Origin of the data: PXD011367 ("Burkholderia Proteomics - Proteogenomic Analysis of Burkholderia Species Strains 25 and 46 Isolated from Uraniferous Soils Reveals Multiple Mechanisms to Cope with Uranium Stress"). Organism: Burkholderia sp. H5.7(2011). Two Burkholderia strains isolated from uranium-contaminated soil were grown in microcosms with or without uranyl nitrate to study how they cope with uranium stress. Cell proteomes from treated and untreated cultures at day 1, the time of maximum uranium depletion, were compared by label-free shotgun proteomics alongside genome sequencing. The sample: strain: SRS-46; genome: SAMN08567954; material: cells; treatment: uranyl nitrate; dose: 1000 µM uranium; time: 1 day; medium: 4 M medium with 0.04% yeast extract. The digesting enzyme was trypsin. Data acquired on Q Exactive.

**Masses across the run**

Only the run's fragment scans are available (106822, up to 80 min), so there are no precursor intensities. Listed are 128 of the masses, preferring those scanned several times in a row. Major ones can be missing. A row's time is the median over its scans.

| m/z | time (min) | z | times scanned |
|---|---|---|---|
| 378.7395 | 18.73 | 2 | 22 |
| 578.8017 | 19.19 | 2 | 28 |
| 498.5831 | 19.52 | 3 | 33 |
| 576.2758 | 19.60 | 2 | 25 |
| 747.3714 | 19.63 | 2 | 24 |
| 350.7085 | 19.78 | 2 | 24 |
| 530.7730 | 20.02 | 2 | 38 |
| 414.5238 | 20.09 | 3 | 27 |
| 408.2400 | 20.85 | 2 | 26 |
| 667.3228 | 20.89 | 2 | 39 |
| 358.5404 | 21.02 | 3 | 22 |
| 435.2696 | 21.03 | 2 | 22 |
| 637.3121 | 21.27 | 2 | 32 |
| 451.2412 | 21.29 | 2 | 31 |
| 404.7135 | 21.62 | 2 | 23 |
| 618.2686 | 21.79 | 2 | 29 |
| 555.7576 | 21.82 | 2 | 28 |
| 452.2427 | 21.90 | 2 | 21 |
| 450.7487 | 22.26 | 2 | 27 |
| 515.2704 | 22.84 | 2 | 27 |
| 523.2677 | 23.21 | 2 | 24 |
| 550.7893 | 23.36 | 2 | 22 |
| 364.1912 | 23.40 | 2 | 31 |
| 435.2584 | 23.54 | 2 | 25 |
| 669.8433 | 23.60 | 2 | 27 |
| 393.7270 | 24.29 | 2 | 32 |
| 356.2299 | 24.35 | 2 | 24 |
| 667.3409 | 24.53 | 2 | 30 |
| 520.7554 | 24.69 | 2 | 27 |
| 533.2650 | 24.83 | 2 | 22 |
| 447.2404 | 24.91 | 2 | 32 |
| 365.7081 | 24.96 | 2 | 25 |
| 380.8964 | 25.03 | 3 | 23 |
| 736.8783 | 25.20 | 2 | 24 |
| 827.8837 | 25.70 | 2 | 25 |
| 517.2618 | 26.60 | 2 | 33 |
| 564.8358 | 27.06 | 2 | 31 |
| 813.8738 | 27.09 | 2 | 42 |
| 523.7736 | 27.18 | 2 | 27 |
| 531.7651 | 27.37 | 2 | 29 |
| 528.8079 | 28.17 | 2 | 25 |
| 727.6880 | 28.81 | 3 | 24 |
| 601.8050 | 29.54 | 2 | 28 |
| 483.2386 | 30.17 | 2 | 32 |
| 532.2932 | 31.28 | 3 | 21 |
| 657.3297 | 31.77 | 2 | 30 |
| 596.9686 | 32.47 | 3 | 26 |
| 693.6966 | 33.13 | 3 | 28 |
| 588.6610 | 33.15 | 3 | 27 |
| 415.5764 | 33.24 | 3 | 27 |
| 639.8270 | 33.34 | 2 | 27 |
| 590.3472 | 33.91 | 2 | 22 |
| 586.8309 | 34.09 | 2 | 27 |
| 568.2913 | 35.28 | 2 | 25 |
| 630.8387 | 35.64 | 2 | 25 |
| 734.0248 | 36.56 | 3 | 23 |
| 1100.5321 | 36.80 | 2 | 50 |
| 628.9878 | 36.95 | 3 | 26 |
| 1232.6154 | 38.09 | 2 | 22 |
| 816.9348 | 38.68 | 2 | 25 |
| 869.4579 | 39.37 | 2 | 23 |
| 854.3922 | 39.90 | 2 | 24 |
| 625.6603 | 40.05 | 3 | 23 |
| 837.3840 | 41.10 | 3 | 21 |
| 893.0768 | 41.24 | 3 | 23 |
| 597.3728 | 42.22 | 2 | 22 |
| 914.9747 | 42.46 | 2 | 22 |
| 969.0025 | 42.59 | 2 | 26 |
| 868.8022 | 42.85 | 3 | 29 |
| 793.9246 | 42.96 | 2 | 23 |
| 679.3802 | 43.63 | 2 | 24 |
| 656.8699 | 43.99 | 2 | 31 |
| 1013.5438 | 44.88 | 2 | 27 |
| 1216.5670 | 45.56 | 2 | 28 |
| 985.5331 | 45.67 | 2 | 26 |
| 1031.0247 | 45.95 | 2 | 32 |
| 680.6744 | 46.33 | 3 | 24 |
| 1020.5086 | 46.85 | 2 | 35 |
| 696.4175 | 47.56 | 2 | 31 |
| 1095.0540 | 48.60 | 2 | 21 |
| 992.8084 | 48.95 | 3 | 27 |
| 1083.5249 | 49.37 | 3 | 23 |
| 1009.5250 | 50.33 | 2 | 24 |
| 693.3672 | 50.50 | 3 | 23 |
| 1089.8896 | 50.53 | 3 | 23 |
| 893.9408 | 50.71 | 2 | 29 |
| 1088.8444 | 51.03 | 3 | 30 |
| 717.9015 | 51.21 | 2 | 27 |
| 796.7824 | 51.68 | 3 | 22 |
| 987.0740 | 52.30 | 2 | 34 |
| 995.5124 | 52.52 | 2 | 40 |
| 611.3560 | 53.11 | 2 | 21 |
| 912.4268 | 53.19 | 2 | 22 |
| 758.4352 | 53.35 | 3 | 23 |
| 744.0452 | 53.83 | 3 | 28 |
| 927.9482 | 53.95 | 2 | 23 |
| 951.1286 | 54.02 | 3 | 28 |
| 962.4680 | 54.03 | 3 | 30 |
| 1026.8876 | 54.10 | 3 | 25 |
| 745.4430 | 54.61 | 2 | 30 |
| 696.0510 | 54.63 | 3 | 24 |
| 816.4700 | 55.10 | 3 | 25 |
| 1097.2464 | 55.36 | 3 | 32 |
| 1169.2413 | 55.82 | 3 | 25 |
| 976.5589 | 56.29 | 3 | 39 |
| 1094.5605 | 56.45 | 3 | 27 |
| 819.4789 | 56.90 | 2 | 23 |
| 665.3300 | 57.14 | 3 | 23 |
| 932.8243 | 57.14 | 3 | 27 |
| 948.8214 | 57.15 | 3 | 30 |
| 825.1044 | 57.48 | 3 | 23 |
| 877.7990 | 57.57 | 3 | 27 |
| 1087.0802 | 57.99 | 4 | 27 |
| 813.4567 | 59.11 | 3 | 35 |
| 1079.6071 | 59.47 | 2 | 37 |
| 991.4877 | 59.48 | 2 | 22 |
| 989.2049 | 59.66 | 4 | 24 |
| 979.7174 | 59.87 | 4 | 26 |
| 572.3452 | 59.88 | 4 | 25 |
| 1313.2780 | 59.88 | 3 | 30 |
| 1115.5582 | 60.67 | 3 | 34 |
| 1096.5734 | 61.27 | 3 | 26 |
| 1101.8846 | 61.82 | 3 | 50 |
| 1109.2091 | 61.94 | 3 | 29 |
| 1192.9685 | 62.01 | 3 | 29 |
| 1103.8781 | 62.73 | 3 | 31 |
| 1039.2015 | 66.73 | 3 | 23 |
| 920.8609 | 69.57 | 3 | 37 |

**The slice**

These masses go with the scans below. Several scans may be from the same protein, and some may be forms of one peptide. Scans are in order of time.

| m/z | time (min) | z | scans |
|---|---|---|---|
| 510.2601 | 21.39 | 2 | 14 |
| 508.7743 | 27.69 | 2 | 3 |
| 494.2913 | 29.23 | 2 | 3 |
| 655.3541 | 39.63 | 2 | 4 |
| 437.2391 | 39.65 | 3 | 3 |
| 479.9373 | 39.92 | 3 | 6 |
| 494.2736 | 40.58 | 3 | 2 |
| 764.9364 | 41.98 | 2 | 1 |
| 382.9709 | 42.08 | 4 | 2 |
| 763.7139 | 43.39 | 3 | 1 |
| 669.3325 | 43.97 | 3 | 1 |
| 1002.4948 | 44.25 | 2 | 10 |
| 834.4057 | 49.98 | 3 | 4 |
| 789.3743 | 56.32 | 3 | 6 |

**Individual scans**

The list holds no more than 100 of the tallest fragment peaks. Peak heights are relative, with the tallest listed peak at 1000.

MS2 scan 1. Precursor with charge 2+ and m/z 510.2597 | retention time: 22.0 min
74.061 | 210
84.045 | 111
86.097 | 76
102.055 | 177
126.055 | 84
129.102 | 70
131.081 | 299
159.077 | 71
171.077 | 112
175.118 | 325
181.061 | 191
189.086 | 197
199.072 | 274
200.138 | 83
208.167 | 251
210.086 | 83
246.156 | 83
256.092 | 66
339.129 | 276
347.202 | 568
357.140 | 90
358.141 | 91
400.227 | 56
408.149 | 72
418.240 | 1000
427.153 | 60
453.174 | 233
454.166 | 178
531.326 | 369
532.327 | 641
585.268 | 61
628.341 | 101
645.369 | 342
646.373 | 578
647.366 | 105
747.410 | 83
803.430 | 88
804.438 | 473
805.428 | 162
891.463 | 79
Ion assignments:
m/z 175.118: y1 +R
m/z 246.156: y2 +A
m/z 347.202: y3 +T
m/z 418.240: y4 +A
m/z 531.326: y5 +L
m/z 645.369: y6 +N
m/z 803.430: y8 +GT
m/z 400.227: y4-H2O
m/z 628.341: y6-NH3
m/z 199.072: b2-H2O
m/z 256.092: b3-H2O
m/z 357.140: b4-H2O
m/z 102.055: a1
m/z 189.086: a2
m/z 131.081: internal GT-CO
m/z 159.077: internal GT
m/z 74.061: Imm-T
m/z 84.045: Imm-E-H2O
m/z 86.097: Imm-L/I
Peptide candidates:
1. ESGTNLATAR: 0.99

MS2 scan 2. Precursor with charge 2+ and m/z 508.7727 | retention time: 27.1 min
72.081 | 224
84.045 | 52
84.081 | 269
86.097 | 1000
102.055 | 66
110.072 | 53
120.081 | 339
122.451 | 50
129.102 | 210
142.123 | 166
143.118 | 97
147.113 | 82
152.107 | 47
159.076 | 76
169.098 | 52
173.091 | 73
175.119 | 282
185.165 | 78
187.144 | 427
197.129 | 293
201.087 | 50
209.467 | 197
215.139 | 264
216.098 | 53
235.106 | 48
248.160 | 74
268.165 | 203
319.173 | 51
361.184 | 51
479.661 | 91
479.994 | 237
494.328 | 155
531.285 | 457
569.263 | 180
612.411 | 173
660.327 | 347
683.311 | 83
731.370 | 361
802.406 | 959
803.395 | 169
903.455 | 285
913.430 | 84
Ion assignments:
m/z 175.119: y1 +R
m/z 361.184: y2 +E[Carbamidomethyl]
m/z 531.285: y4 +GL
m/z 660.327: y5 +E
m/z 731.370: y6 +A
m/z 802.406: y7 +A
m/z 903.455: y8 +T
m/z 215.139: b2 +LT
m/z 197.129: b2-H2O
m/z 268.165: b3-H2O
m/z 187.144: a2
m/z 173.091: internal TA
m/z 201.087: internal AE
m/z 84.045: Imm-E-H2O
m/z 86.097: Imm-L/I
m/z 102.055: Imm-E
Peptide candidates:
1. LTAAEGLE[Carbamidomethyl]R: 0.90

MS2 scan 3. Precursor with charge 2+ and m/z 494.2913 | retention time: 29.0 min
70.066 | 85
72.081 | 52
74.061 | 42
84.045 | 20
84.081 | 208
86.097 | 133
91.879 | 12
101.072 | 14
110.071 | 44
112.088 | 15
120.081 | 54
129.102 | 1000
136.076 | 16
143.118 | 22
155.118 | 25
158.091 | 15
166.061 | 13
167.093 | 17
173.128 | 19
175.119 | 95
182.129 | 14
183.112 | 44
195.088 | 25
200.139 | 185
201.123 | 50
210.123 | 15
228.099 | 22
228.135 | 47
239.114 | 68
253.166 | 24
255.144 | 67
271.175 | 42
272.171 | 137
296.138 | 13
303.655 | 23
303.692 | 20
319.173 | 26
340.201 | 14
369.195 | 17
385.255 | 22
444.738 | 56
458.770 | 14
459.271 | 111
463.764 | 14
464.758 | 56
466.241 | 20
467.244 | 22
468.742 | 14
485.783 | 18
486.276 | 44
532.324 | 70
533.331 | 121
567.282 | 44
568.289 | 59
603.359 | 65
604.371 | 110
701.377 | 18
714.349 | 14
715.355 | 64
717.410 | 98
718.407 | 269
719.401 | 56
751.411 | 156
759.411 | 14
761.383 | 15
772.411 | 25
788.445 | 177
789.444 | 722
Ion assignments:
m/z 175.119: y1 +R
m/z 272.171: y2 +P
m/z 385.255: y3 +I
m/z 532.324: y4 +F
m/z 603.359: y5 +A
m/z 717.410: y6 +N
m/z 788.445: y7 +A
m/z 458.770: y8^2 +K
m/z 200.139: b2 +AK
m/z 271.175: b3 +A
m/z 158.091: y1-NH3
m/z 255.144: y2-NH3
m/z 182.129: b2-H2O
m/z 183.112: b2-NH3
m/z 253.166: b3-H2O
m/z 70.066: Imm-P
m/z 84.081: Imm-K-NH3
m/z 86.097: Imm-L/I
m/z 112.088: Imm-R-NH3
m/z 120.081: Imm-F
Peptide candidates:
1. AKANAFIPR: 0.99

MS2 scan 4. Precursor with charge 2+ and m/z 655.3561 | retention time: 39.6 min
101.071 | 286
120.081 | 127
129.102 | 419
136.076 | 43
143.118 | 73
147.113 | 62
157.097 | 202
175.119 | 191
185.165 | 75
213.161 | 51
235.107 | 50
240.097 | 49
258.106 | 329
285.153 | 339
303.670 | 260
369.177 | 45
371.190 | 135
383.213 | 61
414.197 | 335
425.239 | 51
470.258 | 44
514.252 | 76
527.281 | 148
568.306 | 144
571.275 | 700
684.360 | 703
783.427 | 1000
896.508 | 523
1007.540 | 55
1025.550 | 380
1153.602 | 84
Ion assignments:
m/z 175.119: y1 +R
m/z 383.213: y3 +AH
m/z 514.252: y4 +M
m/z 571.275: y5 +G
m/z 684.360: y6 +I
m/z 783.427: y7 +V
m/z 896.508: y8 +I
m/z 1025.550: y9 +E
m/z 1153.602: y10 +Q
m/z 157.097: b2 +GV
m/z 285.153: b3 +Q
m/z 414.197: b4 +E
m/z 527.281: b5 +I
m/z 568.306: b11^2
m/z 1007.540: y9-H2O
m/z 129.102: a2
m/z 185.165: internal IV-CO
m/z 213.161: internal IV
m/z 240.097: internal QE-H2O
m/z 258.106: internal QE
m/z 371.190: internal QEI
m/z 470.258: internal VQEI
m/z 101.071: Imm-Q
Peptide candidates:
1. GVQEIVIGMAHR: 0.99

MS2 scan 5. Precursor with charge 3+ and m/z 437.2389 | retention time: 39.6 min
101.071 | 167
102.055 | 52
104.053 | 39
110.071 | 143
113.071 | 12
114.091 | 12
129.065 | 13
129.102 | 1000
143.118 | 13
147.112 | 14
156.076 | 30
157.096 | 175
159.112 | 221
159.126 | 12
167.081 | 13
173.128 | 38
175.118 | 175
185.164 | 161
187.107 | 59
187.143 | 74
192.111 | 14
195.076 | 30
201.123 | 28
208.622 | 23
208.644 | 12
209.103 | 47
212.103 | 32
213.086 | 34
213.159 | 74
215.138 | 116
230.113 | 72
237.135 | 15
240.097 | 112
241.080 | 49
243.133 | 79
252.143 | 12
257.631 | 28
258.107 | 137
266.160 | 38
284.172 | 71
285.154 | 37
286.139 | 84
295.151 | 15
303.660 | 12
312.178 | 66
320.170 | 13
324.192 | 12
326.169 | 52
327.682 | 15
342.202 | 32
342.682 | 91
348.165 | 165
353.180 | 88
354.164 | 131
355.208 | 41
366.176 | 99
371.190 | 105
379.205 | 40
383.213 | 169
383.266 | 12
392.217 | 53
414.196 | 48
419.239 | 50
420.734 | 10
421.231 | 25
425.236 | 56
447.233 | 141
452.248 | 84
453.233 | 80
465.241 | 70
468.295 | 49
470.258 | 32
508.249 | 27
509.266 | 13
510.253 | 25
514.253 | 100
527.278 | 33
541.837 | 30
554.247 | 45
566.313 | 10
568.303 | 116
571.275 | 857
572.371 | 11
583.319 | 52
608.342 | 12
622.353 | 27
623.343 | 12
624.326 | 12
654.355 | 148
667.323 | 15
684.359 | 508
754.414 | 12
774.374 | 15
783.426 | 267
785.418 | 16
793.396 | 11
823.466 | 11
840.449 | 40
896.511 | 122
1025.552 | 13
The same neutral mass as scan 4, at another charge and at about the same time. Recurring here: that scan's y1, y3, y4, y5, y6, y7, y8 and y9.
Ion assignments:
m/z 175.118: y1 +R
m/z 312.178: y2 +H
m/z 383.213: y3 +A
m/z 192.111: y3^2
m/z 514.253: y4 +M
m/z 257.631: y4^2
m/z 571.275: y5 +G
m/z 286.139: y5^2
m/z 684.359: y6 +I
m/z 342.682: y6^2
m/z 783.426: y7 +V
m/z 392.217: y7^2
m/z 896.511: y8 +I
m/z 1025.552: y9 +E
m/z 157.096: b2 +GV
m/z 285.154: b3 +Q
m/z 414.196: b4 +E
m/z 527.278: b5 +I
m/z 568.303: b11^2
m/z 295.151: y2-NH3
m/z 554.247: y5-NH3
m/z 509.266: b5-H2O
m/z 510.253: b5-NH3
m/z 608.342: b6-H2O
m/z 129.102: a2
m/z 185.164: internal IV-CO
m/z 209.103: internal AH
m/z 213.159: internal IV
m/z 215.138: internal EI-CO
m/z 230.113: internal QE-CO
m/z 240.097: internal QE-H2O
m/z 243.133: internal EI
m/z 258.107: internal QE
m/z 324.192: internal EIV-H2O
m/z 342.202: internal EIV
m/z 353.180: internal QEI-H2O
m/z 371.190: internal QEI
m/z 383.266: internal IVIG
m/z 470.258: internal VQEI
m/z 101.071: Imm-Q
m/z 102.055: Imm-E
m/z 104.053: Imm-M
m/z 110.071: Imm-H
Peptide candidates:
1. GVQEIVIGMAHR: 0.99
Likely also present: EVHVPETISVADLAHK, 4+, precursor 436.99. Ions: y1 147.112, y2 284.172, y3 355.208, b3 366.176, b4 465.241, y5 583.319, y6 654.355, y8 840.449

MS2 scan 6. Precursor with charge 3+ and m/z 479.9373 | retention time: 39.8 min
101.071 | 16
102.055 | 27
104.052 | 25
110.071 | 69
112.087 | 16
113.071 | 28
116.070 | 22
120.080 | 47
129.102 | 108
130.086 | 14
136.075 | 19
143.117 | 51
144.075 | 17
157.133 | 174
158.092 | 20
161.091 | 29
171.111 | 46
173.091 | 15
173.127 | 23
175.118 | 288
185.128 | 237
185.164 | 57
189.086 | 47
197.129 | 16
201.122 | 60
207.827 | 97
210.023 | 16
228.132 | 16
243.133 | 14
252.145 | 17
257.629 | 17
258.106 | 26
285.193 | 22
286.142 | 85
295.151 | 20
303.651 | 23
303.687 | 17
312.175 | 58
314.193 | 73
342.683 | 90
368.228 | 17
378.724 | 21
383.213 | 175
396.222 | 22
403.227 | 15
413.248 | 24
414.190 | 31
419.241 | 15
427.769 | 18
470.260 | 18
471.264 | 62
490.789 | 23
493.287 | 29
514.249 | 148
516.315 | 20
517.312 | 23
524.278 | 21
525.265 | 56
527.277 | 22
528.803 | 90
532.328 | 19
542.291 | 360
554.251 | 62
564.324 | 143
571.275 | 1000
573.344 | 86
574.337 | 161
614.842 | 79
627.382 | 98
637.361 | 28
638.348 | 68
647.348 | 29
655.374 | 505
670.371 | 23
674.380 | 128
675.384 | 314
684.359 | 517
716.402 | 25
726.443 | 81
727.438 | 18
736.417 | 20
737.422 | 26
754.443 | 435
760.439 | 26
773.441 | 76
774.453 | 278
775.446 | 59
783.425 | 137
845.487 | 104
Relative to scan 4, this peptide measures about 128.09 Da heavier. Shared peaks include that scan's y1, y3, y4, y5, y6 and y7. Shifted by that mass: scan 4's b2 to 285.193 (b3 here), b3 to 413.248 (b4 here), b4 to 542.291 (b5 here), b5 to 655.374 (b6 here).
Ion assignments:
m/z 175.118: y1 +R
m/z 312.175: y2 +H
m/z 383.213: y3 +A
m/z 514.249: y4 +M
m/z 257.629: y4^2
m/z 571.275: y5 +G
m/z 286.142: y5^2
m/z 684.359: y6 +I
m/z 342.683: y6^2
m/z 783.425: y7 +V
m/z 285.193: b3 +KGV
m/z 413.248: b4 +Q
m/z 542.291: b5 +E
m/z 655.374: b6 +I
m/z 754.443: b7 +V
m/z 158.092: y1-NH3
m/z 295.151: y2-NH3
m/z 554.251: y5-NH3
m/z 396.222: b4-NH3
m/z 524.278: b5-H2O
m/z 525.265: b5-NH3
m/z 637.361: b6-H2O
m/z 638.348: b6-NH3
m/z 737.422: b7-NH3
m/z 627.382: a6
m/z 726.443: a7
m/z 143.117: internal IG-CO
m/z 171.111: internal IG
m/z 228.132: internal VQ
m/z 243.133: internal EI
m/z 258.106: internal QE
m/z 470.260: internal VQEI
m/z 101.071: Imm-Q
m/z 102.055: Imm-E
m/z 104.052: Imm-M
m/z 110.071: Imm-H
m/z 112.087: Imm-R-NH3
Peptide candidates:
1. KGVQEIVIGMAHR: 0.99

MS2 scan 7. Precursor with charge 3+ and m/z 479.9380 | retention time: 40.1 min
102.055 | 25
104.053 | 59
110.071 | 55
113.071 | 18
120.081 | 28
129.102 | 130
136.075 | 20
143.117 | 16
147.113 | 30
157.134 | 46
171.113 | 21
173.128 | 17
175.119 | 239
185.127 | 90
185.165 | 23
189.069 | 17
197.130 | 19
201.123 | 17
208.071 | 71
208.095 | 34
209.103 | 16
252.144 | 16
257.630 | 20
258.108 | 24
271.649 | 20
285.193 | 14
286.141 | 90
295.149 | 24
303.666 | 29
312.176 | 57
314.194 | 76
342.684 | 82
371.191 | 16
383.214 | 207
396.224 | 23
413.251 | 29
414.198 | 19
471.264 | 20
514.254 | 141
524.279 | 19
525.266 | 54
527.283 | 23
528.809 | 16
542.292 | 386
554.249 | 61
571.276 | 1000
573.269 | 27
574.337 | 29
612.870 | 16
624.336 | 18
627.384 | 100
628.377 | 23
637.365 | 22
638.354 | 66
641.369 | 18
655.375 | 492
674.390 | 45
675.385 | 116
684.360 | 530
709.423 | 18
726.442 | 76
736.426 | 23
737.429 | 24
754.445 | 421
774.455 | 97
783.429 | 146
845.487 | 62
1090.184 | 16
The same precursor as scan 6 and at about the same time. The peaks in common include scan 6's y3, y4, y4^2, y5, y5^2, y6, y6^2 and y7.
Ion assignments:
m/z 175.119: y1 +R
m/z 312.176: y2 +H
m/z 383.214: y3 +A
m/z 514.254: y4 +M
m/z 257.630: y4^2
m/z 571.276: y5 +G
m/z 286.141: y5^2
m/z 684.360: y6 +I
m/z 342.684: y6^2
m/z 783.429: y7 +V
m/z 285.193: b3 +KGV
m/z 413.251: b4 +Q
m/z 542.292: b5 +E
m/z 271.649: b5^2
m/z 655.375: b6 +I
m/z 754.445: b7 +V
m/z 295.149: y2-NH3
m/z 554.249: y5-NH3
m/z 396.224: b4-NH3
m/z 524.279: b5-H2O
m/z 525.266: b5-NH3
m/z 637.365: b6-H2O
m/z 638.354: b6-NH3
m/z 627.384: a6
m/z 143.117: internal IG-CO
m/z 171.113: internal IG
m/z 189.069: internal GM
m/z 209.103: internal AH
m/z 258.108: internal QE
m/z 371.191: internal QEI
m/z 414.198: internal GVQE
m/z 102.055: Imm-E
m/z 104.053: Imm-M
m/z 110.071: Imm-H
Peptide candidates:
1. KGVQEIVIGMAHR: 0.99

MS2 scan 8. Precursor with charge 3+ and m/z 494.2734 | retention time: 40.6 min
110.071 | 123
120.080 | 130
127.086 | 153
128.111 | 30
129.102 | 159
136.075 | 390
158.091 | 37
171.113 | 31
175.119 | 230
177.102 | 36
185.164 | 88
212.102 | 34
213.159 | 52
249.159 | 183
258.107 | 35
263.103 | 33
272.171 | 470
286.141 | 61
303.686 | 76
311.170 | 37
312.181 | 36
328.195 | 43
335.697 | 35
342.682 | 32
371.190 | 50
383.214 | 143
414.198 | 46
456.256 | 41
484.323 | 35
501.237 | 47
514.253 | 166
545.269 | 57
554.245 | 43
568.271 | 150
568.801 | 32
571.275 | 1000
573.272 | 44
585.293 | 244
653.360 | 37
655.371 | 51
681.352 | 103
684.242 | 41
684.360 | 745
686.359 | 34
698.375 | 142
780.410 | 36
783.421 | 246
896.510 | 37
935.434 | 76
Against scan 7, this peptide measures about 43.01 Da heavier. Shared peaks include that scan's y2, y3, y4, y5, y5^2, y6, y6^2 and y7. Moved by the same mass: scan 7's b3 to 328.195, b4 to 456.256, b5 to 585.293, b6 to 698.375.
Ion assignments:
m/z 175.119: y1 +R
m/z 312.181: y2 +H
m/z 383.214: y3 +A
m/z 514.253: y4 +M
m/z 571.275: y5 +G
m/z 286.141: y5^2
m/z 684.360: y6 +I
m/z 342.682: y6^2
m/z 783.421: y7 +V
m/z 896.510: y8 +I
m/z 328.195: b3 +[Carbamyl]-KGV
m/z 456.256: b4 +Q
m/z 585.293: b5 +E
m/z 698.375: b6 +I
m/z 158.091: y1-NH3
m/z 554.245: y5-NH3
m/z 568.801: y10-NH3^2
m/z 212.102: b2-NH3
m/z 311.170: b3-NH3
m/z 568.271: b5-NH3
m/z 681.352: b6-NH3
m/z 780.410: b7-NH3
m/z 171.113: internal IG
m/z 185.164: internal IV-CO
m/z 213.159: internal IV
m/z 258.107: internal QE
m/z 371.190: internal QEI
m/z 414.198: internal GVQE
m/z 110.071: Imm-H
Peptide candidates:
1. [Carbamyl]-KGVQEIVIGMAHR: 0.80

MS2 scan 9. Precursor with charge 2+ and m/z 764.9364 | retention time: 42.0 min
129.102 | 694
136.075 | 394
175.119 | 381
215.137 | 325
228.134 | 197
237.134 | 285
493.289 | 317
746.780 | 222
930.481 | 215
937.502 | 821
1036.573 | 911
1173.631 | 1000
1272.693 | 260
Ion assignments:
m/z 175.119: y1 +R
m/z 937.502: y8
m/z 1036.573: y9 +V
m/z 1173.631: y10 +H
m/z 1272.693: y11 +V
m/z 493.289: b4
m/z 228.134: internal QV
m/z 237.134: internal VH
m/z 136.075: Imm-Y
Peptide candidates:
1. KQVHVQSLISAYR: 0.90

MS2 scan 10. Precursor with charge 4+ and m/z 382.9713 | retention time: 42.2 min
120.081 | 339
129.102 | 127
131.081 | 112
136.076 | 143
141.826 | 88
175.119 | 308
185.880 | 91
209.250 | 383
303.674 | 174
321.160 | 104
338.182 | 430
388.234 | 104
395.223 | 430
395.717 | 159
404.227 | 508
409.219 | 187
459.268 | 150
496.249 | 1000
Ion assignments:
m/z 175.119: y1 +R
m/z 338.182: y2 +Y
m/z 409.219: y3 +A
m/z 496.249: y4 +S
m/z 404.227: b7^2
m/z 120.081: b2-H2O^2
m/z 395.223: b7-H2O^2
m/z 395.717: b7-NH3^2
m/z 136.076: Imm-Y
Peptide candidates:
1. KQVHVQSLISAYR: 0.90

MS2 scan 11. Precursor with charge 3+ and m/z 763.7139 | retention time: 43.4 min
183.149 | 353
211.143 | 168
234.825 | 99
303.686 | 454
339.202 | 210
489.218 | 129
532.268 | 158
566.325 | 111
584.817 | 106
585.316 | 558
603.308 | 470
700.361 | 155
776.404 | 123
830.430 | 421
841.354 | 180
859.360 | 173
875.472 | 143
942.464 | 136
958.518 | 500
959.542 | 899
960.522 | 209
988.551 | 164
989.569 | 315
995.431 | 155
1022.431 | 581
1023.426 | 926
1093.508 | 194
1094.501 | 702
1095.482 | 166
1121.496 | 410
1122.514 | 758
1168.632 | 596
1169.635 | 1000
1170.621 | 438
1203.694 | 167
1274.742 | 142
Ion assignments:
m/z 532.268: y5
m/z 603.308: y6 +A
m/z 830.430: y8 +NI
m/z 1168.632: y11 +PLQ
m/z 584.817: y11^2
m/z 859.360: b7
m/z 1022.431: b8 +Y
m/z 1121.496: b9 +V
m/z 841.354: b7-H2O
m/z 1093.508: a9
m/z 339.202: internal PLQ
m/z 566.325: internal PLQNI
Peptide candidates:
1. ERWNDGTYVPLQNIAEGQAK: 0.90

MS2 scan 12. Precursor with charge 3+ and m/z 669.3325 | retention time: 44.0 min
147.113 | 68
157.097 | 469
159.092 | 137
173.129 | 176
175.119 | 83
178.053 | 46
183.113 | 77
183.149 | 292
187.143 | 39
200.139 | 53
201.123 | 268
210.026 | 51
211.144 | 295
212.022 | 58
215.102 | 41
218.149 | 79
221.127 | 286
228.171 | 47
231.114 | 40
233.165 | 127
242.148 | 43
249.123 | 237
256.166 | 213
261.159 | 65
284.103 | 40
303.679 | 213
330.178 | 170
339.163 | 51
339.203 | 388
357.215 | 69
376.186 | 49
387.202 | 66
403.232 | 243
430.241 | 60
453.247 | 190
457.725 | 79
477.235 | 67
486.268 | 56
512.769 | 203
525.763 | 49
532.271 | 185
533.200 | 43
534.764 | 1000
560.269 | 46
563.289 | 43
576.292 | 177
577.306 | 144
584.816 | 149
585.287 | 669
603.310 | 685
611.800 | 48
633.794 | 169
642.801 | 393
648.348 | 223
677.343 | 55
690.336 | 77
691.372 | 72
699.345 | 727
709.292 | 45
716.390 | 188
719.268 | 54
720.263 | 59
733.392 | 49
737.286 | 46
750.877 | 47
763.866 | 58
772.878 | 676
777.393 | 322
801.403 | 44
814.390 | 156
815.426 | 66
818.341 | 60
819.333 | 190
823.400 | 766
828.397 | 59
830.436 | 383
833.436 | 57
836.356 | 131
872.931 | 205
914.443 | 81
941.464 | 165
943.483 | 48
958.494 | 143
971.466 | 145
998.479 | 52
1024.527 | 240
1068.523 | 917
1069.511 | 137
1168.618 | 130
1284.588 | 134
Ion assignments:
m/z 147.113: y1 +K
m/z 218.149: y2 +A
m/z 403.232: y4 +GQ
m/z 532.271: y5 +E
m/z 603.310: y6 +A
m/z 716.390: y7 +I
m/z 830.436: y8 +N
m/z 958.494: y9 +Q
m/z 1168.618: y11 +PL
m/z 584.816: y11^2
m/z 737.286: b6
m/z 836.356: b7 +V
m/z 200.139: y2-H2O
m/z 201.123: y2-NH3
m/z 941.464: y9-NH3
m/z 284.103: b2-NH3
m/z 719.268: b6-H2O
m/z 720.263: b6-NH3
m/z 818.341: b7-H2O
m/z 819.333: b7-NH3
m/z 709.292: a6
m/z 339.203: internal PLQ
m/z 453.247: internal PLQN
m/z 159.092: Imm-W
Peptide candidates:
1. WNDGTYVPLQNIAEGQAK as its M+2 isotope: 0.99

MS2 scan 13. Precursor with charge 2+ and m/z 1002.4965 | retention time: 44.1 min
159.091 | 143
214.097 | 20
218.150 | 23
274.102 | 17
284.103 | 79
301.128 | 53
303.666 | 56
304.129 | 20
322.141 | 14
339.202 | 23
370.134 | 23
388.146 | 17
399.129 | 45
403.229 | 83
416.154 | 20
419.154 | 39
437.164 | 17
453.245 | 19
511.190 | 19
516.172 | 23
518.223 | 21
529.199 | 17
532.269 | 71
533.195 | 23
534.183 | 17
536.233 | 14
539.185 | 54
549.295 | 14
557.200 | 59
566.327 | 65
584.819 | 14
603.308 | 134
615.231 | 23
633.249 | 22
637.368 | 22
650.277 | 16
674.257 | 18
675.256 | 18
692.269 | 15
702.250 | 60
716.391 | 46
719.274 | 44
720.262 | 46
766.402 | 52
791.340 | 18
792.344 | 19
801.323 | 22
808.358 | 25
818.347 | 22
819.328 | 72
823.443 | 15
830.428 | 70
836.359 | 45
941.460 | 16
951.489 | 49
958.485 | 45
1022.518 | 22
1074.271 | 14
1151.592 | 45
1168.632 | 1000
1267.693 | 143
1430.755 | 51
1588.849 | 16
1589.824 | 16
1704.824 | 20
Compared with scan 11, this peptide measures about 285.14 Da lighter. The peaks in common include that scan's y5, y6, y8, y11 and y11^2. Shifted by that mass: scan 11's b9 to 836.359 (b7 here).
Ion assignments:
m/z 218.150: y2 +AK
m/z 403.229: y4 +GQ
m/z 532.269: y5 +E
m/z 603.308: y6 +A
m/z 716.391: y7 +I
m/z 830.428: y8 +N
m/z 958.485: y9 +Q
m/z 1168.632: y11 +PL
m/z 584.819: y11^2
m/z 1267.693: y12 +V
m/z 1430.755: y13 +Y
m/z 766.402: y14^2 +T
m/z 1588.849: y15 +G
m/z 301.128: b2 +WN
m/z 416.154: b3 +D
m/z 836.359: b7
m/z 941.460: y9-NH3
m/z 1151.592: y11-NH3
m/z 284.103: b2-NH3
m/z 399.129: b3-NH3
m/z 557.200: b5-NH3
m/z 719.274: b6-H2O
m/z 720.262: b6-NH3
m/z 818.347: b7-H2O
m/z 819.328: b7-NH3
m/z 808.358: a7
m/z 274.102: internal DGT
m/z 304.129: internal GTY-H2O
m/z 322.141: internal GTY
m/z 339.202: internal PLQ
m/z 388.146: internal NDGT
m/z 437.164: internal DGTY
m/z 453.245: internal PLQN
m/z 566.327: internal PLQNI
m/z 637.368: internal PLQNIA
m/z 159.091: Imm-W
Peptide candidates:
1. WNDGTYVPLQNIAEGQAK: 0.99

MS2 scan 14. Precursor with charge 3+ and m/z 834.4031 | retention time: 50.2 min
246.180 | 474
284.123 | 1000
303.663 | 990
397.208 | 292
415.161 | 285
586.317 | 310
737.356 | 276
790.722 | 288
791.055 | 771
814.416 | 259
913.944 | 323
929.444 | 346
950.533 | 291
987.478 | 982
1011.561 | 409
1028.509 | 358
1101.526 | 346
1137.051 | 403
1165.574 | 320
Ion assignments:
m/z 246.180: y2 +VK
m/z 586.317: y6
m/z 814.416: y8 +DL
m/z 929.444: y9 +D
m/z 1028.509: y10 +V
m/z 1165.574: y11 +H
m/z 913.944: y17^2
m/z 987.478: y18^2 +F
m/z 1101.526: y20^2 +DL
m/z 1137.051: y21^2 +A
m/z 790.722: y22^3 +P
m/z 415.161: b4
m/z 737.356: b13^2
m/z 284.123: internal PAD
m/z 397.208: internal PADL
m/z 791.055: y22^3 13C
Peptide candidates:
1. MPADLFAEFEGKHVDDLPAGDVK: 0.99

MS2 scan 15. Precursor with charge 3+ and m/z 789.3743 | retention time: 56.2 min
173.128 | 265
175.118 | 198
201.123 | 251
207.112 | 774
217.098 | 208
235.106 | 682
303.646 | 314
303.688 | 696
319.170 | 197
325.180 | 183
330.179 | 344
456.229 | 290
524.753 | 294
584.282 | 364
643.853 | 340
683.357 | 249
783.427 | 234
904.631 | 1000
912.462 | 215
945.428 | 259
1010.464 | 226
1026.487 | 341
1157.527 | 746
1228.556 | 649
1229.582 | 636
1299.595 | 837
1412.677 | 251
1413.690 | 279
Ion assignments:
m/z 584.282: y5
m/z 683.357: y6 +V
m/z 456.229: y8^2 +EV
m/z 1026.487: y9 +D
m/z 1157.527: y10 +M
m/z 1228.556: y11 +A
m/z 1299.595: y12 +A
m/z 1412.677: y13 +I
m/z 945.428: y18^2
m/z 235.106: b2 +FS
m/z 217.098: b2-H2O
m/z 330.179: b3-H2O
m/z 207.112: a2
m/z 173.128: internal SL-CO
m/z 201.123: internal SL
m/z 1413.690: y13 13C
Peptide candidates:
1. FSLEGGESFIAAMDEVVQHS[Formyl]GK: 0.35

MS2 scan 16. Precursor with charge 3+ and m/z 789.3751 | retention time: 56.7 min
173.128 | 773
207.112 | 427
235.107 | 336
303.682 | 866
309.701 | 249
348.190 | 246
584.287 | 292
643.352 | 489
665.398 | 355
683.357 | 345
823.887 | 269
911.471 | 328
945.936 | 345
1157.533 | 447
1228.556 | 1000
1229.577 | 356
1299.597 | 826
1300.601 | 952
Ion assignments:
m/z 584.287: y5
m/z 683.357: y6 +V
m/z 911.471: y8 +EV
m/z 1157.533: y10 +MD
m/z 1228.556: y11 +A
m/z 1299.597: y12 +A
m/z 823.887: y15^2 +SFI
m/z 235.107: b2 +FS
m/z 348.190: b3 +L
m/z 207.112: a2
m/z 1300.601: y12 13C
Peptide candidates:
1. FSLEGGESFIAAMDEVVQHS[Formyl]GK: 0.35

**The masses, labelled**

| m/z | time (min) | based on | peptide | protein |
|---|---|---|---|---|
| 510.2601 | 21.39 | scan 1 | ESGTNLATAR | sucA |
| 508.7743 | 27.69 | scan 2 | LTAAEGLE[Carbamidomethyl]R | sucA |
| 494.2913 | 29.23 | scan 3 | AKANAFIPR | sucA |
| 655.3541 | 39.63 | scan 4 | GVQEIVIGMAHR | sucA |
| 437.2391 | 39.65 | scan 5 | GVQEIVIGMAHR | sucA |
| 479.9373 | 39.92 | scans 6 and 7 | KGVQEIVIGMAHR | sucA |
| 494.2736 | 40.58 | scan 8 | [Carbamyl]-KGVQEIVIGMAHR (uncertain) | sucA, if the peptide is right |
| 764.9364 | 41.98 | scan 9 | KQVHVQSLISAYR | sucA |
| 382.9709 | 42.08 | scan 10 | KQVHVQSLISAYR | sucA |
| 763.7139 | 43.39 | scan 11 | ERWNDGTYVPLQNIAEGQAK | a variant or close relative of sucA |
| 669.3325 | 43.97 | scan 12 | WNDGTYVPLQNIAEGQAK as its M+2 isotope | a variant or close relative of sucA |
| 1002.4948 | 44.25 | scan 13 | WNDGTYVPLQNIAEGQAK | a variant or close relative of sucA |
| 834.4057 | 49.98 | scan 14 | MPADLFAEFEGKHVDDLPAGDVK | sucA |
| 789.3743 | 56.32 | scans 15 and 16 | FSLEGGESFIAAMDEVVQHS[Formyl]GK (only a guess) | sucA, if the peptide is right |

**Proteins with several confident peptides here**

- Scans 1, 2, 3, 4, 5, 6, 7, 9, 10, 11, 12, 13 and 14: 9 peptides of 2-oxoglutarate dehydrogenase E1 component (sucA, A0A103QVG9, Burkholderia ubonensis) or of its close relatives. Scans 8, 15 and 16 may belong here too.